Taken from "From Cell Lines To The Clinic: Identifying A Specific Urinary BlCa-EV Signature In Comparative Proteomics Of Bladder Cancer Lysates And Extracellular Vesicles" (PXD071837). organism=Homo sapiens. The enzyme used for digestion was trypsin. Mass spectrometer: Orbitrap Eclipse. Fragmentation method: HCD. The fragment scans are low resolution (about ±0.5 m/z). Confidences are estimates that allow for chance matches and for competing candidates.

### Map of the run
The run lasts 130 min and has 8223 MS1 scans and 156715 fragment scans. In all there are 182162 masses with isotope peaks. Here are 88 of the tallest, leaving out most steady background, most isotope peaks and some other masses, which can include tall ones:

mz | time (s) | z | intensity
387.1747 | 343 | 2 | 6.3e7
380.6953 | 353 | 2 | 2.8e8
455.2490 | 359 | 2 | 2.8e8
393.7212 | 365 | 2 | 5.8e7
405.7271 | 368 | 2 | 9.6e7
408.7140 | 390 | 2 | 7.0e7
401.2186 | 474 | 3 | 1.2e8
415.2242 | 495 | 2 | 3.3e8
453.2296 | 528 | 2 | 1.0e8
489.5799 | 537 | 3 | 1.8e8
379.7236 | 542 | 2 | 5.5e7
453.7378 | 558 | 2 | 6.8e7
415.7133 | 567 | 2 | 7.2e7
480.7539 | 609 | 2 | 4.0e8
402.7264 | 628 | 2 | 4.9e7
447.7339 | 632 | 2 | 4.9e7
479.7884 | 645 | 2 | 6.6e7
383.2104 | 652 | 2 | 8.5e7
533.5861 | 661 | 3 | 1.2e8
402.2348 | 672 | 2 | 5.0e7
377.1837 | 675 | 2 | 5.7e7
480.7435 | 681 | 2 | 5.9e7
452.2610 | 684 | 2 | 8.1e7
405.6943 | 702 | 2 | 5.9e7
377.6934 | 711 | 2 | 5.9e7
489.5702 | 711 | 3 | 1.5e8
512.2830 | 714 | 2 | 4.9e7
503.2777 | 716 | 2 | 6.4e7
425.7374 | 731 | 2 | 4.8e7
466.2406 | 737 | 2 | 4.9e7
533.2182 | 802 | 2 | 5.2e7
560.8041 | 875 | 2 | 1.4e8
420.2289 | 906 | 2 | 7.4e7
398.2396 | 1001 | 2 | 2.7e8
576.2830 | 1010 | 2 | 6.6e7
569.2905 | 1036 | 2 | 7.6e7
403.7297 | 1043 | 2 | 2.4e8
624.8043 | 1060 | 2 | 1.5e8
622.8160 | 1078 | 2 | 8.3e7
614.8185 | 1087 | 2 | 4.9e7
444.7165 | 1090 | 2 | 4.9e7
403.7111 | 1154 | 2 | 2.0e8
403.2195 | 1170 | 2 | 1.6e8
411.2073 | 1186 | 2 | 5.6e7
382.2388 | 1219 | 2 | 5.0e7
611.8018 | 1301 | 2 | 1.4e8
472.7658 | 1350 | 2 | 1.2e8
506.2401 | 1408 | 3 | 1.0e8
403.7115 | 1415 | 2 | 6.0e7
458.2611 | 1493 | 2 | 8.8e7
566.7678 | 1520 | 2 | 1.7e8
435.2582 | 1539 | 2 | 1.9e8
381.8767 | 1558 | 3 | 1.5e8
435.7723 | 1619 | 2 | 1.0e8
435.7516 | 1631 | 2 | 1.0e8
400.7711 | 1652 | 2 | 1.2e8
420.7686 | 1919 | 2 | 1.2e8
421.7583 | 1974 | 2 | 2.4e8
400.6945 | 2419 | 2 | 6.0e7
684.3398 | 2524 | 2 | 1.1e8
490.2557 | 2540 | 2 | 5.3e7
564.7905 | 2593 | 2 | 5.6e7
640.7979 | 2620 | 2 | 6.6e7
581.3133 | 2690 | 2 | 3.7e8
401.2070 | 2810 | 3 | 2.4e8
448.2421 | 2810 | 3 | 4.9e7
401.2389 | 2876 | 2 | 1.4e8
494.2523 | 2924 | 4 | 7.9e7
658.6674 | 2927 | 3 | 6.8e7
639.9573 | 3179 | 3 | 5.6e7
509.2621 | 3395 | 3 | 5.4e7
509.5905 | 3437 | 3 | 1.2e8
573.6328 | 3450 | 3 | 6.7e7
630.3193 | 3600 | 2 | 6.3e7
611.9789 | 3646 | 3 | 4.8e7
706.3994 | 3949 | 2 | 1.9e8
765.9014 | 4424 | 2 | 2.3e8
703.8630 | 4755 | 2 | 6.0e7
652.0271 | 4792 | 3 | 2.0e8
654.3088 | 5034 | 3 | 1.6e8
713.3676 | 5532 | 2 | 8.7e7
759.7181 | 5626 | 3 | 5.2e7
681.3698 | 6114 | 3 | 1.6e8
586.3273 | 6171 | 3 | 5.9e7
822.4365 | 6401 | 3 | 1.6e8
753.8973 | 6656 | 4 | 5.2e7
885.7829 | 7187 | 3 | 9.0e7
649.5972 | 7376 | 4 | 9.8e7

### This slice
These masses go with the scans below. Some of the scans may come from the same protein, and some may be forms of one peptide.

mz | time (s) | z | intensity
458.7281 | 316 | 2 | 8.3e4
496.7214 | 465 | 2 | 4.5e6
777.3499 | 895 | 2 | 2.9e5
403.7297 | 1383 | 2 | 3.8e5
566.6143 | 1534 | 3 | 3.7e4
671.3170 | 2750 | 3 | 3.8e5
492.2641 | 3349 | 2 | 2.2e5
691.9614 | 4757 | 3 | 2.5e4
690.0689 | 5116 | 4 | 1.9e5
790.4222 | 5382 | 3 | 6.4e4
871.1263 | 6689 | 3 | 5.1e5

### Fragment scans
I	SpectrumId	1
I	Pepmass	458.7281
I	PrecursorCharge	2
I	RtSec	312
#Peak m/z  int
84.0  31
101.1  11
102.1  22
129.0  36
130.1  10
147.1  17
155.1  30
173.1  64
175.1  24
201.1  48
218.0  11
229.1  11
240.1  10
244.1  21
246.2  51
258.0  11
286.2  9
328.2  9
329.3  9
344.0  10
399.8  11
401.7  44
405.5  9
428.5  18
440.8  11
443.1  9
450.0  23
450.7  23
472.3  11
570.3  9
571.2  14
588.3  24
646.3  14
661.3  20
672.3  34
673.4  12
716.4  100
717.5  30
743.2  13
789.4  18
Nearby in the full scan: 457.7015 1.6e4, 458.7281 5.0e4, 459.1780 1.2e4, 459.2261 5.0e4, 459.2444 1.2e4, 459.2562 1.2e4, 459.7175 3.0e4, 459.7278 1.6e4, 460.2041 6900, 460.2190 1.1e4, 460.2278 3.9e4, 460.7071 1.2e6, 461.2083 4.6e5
ID: AEGAQNQAK
Match confidence: near certain
Protein: Ribosome-binding protein 1 (RRBP1, Q9P2E9)
Interpreted peaks:
* 147.1 = y1
* 218.0 = y2
* 588.3 = y5
* 716.4 = y7
* 201.1 = b2
* 258.0 = b3
* 571.2 = b6
* 129.0 = y1-H2O
* 328.2 = y3-H2O
* 570.3 = y5-H2O
* 240.1 = b3-H2O
* 173.1 = a2
* 329.3 = b4 or y3-NH3
* 450.0 = parent-H2O++
* 717.5 = y7 M+1

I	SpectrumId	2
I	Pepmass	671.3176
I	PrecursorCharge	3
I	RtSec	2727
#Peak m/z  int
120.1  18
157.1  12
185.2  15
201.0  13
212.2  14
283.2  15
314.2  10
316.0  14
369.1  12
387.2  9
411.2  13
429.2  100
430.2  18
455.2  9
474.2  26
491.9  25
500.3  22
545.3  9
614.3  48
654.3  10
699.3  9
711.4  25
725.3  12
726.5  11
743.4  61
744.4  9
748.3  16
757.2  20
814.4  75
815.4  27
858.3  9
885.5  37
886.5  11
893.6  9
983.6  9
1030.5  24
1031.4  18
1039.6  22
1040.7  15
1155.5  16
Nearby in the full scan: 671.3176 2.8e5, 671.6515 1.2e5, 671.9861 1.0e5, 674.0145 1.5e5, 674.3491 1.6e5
ID: LAEDAPNFDGPAAEGQPGQK
Match confidence: near certain
Protein: Eukaryotic translation initiation factor 4 gamma 2 (EIF4G2, P78344)
Interpreted peaks:
* 614.3 = y6
* 743.4 = y7
* 814.4 = y8
* 885.5 = y9
* 491.9 = y10++
* 1039.6 = y11
* 757.2 = y15++
* 185.2 = b2
* 314.2 = b3
* 500.3 = b5
* 711.4 = b7
* 858.3 = b8
* 1030.5 = b10
* 725.3 = y7-H2O
* 157.1 = a2
* 411.2 = b4-H2O or y4-H2O
* 429.2 = y4 or b4
* 120.1 = imm. F
* 744.4 = y7 M+1
* 815.4 = y8 M+1
* 886.5 = y9 M+1
* 1031.4 = b10 M+1
* 1040.7 = y11 M+1

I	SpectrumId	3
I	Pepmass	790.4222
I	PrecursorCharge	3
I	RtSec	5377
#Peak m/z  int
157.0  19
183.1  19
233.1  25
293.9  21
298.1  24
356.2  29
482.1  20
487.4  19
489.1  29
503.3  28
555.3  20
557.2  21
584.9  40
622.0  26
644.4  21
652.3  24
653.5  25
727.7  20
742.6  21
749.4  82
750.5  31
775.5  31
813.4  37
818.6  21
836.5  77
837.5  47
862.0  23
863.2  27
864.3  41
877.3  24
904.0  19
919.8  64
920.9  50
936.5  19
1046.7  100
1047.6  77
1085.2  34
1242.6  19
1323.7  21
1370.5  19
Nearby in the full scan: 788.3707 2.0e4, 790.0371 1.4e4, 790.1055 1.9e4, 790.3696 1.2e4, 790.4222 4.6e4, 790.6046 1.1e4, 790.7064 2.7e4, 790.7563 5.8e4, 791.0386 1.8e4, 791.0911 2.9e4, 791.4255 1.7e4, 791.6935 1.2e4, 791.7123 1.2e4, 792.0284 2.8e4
ID: LSPFHGSSPPQSTPLSPPPLTPK
Match confidence: very likely
Protein: Dedicator of cytokinesis protein 5 (DOCK5, Q9H7D0)
Interpreted peaks:
* 555.3 = y5
* 652.3 = y6
* 749.4 = y7
* 836.5 = y8
* 1046.7 = y10
* 1085.2 = y21++
* 298.1 = b3
* 813.4 = b8
* 1323.7 = b13
* 818.6 = y8-H2O
* 183.1 = b2-H2O
* 653.5 = b13-H2O++
* 750.5 = y7 M+1
* 837.5 = y8 M+1
* 1047.6 = y10 M+1

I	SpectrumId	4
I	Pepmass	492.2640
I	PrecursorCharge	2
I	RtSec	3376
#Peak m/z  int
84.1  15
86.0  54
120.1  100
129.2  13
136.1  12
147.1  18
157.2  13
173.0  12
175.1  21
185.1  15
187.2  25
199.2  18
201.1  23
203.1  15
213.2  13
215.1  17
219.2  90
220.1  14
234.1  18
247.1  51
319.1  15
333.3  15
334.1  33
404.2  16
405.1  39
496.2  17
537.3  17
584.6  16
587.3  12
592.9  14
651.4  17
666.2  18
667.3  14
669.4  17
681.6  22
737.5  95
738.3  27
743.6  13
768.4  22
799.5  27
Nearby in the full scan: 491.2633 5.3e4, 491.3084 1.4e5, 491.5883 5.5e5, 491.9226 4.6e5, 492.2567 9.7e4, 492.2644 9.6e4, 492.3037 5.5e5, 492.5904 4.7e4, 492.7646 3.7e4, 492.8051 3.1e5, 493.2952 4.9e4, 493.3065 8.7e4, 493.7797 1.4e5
ID: VFAFDAVSK
Match confidence: near certain
Protein: Probable E3 ubiquitin-protein ligase IRF2BPL (IRF2BPL, Q9H1B7)
Interpreted peaks:
* 147.1 = y1
* 234.1 = y2
* 333.3 = y3
* 404.2 = y4
* 666.2 = y6
* 334.1 = y6++
* 737.5 = y7
* 247.1 = b2
* 651.4 = b6
* 219.2 = a2
* 120.1 = imm. F
* 738.3 = y7 M+1

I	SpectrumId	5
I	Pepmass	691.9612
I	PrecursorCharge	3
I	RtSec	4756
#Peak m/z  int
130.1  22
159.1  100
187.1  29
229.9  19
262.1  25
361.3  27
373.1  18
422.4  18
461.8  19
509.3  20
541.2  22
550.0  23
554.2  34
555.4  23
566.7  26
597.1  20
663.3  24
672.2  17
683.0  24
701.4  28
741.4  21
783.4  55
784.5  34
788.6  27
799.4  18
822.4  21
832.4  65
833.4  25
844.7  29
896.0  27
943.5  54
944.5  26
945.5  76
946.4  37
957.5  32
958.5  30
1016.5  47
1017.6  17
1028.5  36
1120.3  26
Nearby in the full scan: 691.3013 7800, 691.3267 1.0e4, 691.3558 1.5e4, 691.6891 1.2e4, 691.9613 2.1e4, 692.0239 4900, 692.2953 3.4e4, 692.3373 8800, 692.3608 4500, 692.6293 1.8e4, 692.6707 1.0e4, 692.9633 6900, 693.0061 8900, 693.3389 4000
ID: EEHLYC(cam)IWC(cam)GTAYEDK
Match confidence: near certain
Protein: G patch domain-containing protein 11 (GPATCH11, Q8N954)
Interpreted peaks:
* 262.1 = y2
* 554.2 = y4
* 783.4 = y7
* 943.5 = y8
* 509.3 = b4
* 672.2 = b5
* 832.4 = b6
* 945.5 = b7
* 566.7 = b8++
* 130.1 = y1-NH3 or b2++
* 159.1 = imm. W
* 784.5 = y7 M+1
* 833.4 = b6 M+1
* 944.5 = y8 M+1
* 946.4 = b7 M+1

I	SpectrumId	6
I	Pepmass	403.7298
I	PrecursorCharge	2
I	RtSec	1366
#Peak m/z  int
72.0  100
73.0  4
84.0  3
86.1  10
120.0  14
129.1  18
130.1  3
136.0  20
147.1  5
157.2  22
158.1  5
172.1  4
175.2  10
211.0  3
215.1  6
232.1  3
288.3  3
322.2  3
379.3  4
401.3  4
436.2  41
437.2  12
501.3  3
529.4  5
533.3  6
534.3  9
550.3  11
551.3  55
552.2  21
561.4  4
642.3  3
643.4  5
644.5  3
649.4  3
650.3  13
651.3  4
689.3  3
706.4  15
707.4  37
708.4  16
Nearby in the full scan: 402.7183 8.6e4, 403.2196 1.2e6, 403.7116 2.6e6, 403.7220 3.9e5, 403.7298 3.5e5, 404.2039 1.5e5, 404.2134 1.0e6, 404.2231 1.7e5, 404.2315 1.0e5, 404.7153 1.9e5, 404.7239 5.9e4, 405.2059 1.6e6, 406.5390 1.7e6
ID: VGVVGYGR
Match confidence: very likely
Protein: Aspartate dehydrogenase domain-containing protein (ASPDH, A6ND91)
Interpreted peaks:
* 175.2 = y1
* 232.1 = y2
* 551.3 = y5
* 650.3 = y6
* 707.4 = y7
* 157.2 = b2
* 215.1 = y2-NH3
* 533.3 = y5-H2O
* 534.3 = y5-NH3
* 689.3 = y7-H2O
* 129.1 = a2
* 136.0 = imm. Y
* 552.2 = y5 M+1
* 651.3 = y6 M+1
* 708.4 = y7 M+1

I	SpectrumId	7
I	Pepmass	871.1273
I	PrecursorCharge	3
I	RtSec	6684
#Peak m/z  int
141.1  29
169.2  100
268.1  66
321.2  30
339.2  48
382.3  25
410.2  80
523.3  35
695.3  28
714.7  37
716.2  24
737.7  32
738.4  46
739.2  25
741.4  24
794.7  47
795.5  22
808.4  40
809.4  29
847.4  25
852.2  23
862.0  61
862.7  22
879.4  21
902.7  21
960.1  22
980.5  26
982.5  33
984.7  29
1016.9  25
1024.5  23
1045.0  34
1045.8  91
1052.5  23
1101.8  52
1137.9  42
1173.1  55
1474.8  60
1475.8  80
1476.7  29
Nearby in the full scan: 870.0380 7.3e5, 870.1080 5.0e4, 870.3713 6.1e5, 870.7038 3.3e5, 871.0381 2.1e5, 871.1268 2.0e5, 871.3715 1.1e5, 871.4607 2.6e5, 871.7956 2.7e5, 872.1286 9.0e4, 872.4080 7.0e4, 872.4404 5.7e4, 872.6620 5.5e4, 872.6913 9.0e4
ID: PAVAALGDLTDLPTYEHIQTALSSK
Match confidence: near certain
Protein: Mitochondrial-processing peptidase subunit alpha (PMPCA, Q10713)
Interpreted peaks:
* 321.2 = y3
* 847.4 = y8
* 984.7 = y9
* 1474.8 = y13
* 737.7 = y13++
* 794.7 = y14++
* 852.2 = y15++
* 902.7 = y16++
* 1016.9 = y18++
* 1045.0 = y19++
* 1101.8 = y20++
* 1173.1 = y22++
* 169.2 = b2
* 268.1 = b3
* 339.2 = b4
* 410.2 = b5
* 523.3 = b6
* 695.3 = b8
* 808.4 = b9
* 1024.5 = b11
* 141.1 = a2
* 382.3 = a5
* 741.4 = b15-H2O++ or b15-NH3++

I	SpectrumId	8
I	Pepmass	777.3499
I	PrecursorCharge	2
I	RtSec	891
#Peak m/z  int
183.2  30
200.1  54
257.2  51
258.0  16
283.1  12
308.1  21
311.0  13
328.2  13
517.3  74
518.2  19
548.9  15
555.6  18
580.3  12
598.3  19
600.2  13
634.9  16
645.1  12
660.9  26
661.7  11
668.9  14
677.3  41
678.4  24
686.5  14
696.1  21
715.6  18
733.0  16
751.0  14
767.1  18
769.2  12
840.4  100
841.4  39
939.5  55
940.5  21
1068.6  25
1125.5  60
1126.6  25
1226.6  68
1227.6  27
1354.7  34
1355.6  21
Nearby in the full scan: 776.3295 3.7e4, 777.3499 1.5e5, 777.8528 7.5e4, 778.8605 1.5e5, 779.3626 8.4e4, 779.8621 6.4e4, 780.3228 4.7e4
ID: AQGATGEVYC(cam)PSGEK
Match confidence: near certain
Protein: Probable E3 ubiquitin-protein ligase IRF2BPL (IRF2BPL, Q9H1B7)
Interpreted peaks:
* 517.3 = y5
* 677.3 = y6
* 840.4 = y7
* 939.5 = y8
* 1068.6 = y9
* 1125.5 = y10
* 1226.6 = y11
* 1354.7 = y13
* 200.1 = b2
* 257.2 = b3
* 328.2 = b4
* 668.9 = y13-H2O++
* 733.0 = y14-H2O++
* 183.2 = b2-NH3
* 598.3 = b7-NH3
* 769.2 = parent-NH3++
* 518.2 = y5 M+1
* 841.4 = y7 M+1
* 940.5 = y8 M+1
* 1126.6 = y10 M+1
* 1227.6 = y11 M+1
* 1355.6 = y13 M+1

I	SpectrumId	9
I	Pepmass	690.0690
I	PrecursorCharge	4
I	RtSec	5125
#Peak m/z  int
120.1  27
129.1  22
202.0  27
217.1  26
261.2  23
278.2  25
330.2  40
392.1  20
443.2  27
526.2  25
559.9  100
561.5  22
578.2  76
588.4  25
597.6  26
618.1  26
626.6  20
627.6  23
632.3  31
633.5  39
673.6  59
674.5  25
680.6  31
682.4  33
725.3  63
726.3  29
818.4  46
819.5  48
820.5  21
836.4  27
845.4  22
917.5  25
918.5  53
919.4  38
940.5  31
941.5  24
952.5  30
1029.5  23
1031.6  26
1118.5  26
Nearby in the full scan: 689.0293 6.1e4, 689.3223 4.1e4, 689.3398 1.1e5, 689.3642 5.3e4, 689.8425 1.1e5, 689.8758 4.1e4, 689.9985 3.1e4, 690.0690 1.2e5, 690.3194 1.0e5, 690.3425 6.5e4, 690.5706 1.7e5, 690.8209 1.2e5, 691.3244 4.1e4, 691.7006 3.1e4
ID: SNQLFN(deam)GHGGHIMPPTQSQFGEMGGK
Match confidence: near certain
Protein: Eukaryotic translation initiation factor 4 gamma 2 (EIF4G2, P78344)
Interpreted peaks:
* 261.2 = y3
* 392.1 = y4
* 578.2 = y6
* 725.3 = y7
* 940.5 = y9
* 682.4 = y13++
* 202.0 = b2
* 330.2 = b3
* 443.2 = b4
* 632.3 = b12++
* 845.4 = b16++
* 129.1 = y1-H2O
* 836.4 = b16-H2O++ or y8-NH3
* 120.1 = imm. F
* 726.3 = y7 M+1

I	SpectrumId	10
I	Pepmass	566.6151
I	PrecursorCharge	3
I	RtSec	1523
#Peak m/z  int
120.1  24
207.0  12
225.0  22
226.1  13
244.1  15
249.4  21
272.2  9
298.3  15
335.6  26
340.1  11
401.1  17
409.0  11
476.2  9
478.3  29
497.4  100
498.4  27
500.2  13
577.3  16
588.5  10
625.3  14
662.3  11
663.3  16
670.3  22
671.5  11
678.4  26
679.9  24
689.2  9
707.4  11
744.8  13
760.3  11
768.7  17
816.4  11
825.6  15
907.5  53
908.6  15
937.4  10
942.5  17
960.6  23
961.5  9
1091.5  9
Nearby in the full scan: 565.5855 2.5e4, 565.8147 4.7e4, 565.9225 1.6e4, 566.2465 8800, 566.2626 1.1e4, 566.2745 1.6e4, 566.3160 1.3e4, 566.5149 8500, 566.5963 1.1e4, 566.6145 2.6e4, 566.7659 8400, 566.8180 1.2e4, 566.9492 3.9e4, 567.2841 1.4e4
ID: LPEC(cam)GSGDGSLQPPRK
Match confidence: near certain
Protein: DNA-directed RNA polymerase, mitochondrial (POLRMT, O00411)
Interpreted peaks:
* 497.4 = y4
* 249.4 = y4++
* 625.3 = y5
* 825.6 = y7
* 679.9 = y13++
* 744.8 = y14++
* 340.1 = b3
* 500.2 = b4
* 816.4 = b8
* 409.0 = b8++
* 960.6 = b10
* 942.5 = b10-H2O
* 498.4 = y4 M+1
* 961.5 = b10 M+1

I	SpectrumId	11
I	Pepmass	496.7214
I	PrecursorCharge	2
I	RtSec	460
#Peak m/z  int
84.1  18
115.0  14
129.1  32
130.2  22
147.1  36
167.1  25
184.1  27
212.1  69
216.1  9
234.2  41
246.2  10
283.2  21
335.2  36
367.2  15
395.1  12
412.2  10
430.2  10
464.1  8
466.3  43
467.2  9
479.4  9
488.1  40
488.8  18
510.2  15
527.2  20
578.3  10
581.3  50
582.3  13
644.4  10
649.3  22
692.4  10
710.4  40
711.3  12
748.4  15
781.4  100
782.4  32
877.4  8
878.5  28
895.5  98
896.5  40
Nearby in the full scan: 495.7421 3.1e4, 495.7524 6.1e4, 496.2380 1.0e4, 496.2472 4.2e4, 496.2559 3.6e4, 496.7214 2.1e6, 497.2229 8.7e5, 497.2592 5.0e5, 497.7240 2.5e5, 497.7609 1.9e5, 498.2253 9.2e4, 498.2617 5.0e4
ID: PNAEDMTSK
Match confidence: near certain
Protein: Protein arginine N-methyltransferase 1 (PRMT1, Q99873)
Interpreted peaks:
* 147.1 = y1
* 234.2 = y2
* 335.2 = y3
* 466.3 = y4
* 581.3 = y5
* 710.4 = y6
* 781.4 = y7
* 895.5 = y8
* 212.1 = b2
* 283.2 = b3
* 412.2 = b4
* 527.2 = b5
* 129.1 = y1-H2O
* 216.1 = y2-H2O
* 692.4 = y6-H2O
* 877.4 = y8-H2O
* 878.5 = y8-NH3
* 395.1 = b4-NH3
* 510.2 = b5-NH3
* 184.1 = a2
* 488.1 = parent-H2O++
* 467.2 = y4 M+1
* 582.3 = y5 M+1
* 711.3 = y6 M+1
* 782.4 = y7 M+1
* 896.5 = y8 M+1

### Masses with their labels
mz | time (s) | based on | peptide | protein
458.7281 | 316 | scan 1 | AEGAQNQAK | RRBP1
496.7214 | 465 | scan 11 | PNAEDMTSK | PRMT1
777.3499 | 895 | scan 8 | AQGATGEVYC(cam)PSGEK | IRF2BPL
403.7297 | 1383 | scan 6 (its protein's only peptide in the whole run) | VGVVGYGR | ASPDH (rests on one peptide)
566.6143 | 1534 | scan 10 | LPEC(cam)GSGDGSLQPPRK | POLRMT
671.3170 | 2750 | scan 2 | LAEDAPNFDGPAAEGQPGQK | EIF4G2
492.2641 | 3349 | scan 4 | VFAFDAVSK | IRF2BPL
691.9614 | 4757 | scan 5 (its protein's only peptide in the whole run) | EEHLYC(cam)IWC(cam)GTAYEDK | GPATCH11 (rests on one peptide)
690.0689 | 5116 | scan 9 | SNQLFN(deam)GHGGHIMPPTQSQFGEMGGK | EIF4G2
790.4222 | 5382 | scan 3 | LSPFHGSSPPQSTPLSPPPLTPK | DOCK5
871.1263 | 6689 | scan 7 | PAVAALGDLTDLPTYEHIQTALSSK | PMPCA

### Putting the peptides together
- Scans 2 and 9: 2 peptides of Eukaryotic translation initiation factor 4 gamma 2 (EIF4G2, P78344). These scans cover residues 139-158 and 403-428 of its 907 residues.
- Scans 4 and 8: 2 peptides of Probable E3 ubiquitin-protein ligase IRF2BPL (IRF2BPL, Q9H1B7). These scans cover residues 402-410 and 749-763 of its 796 residues.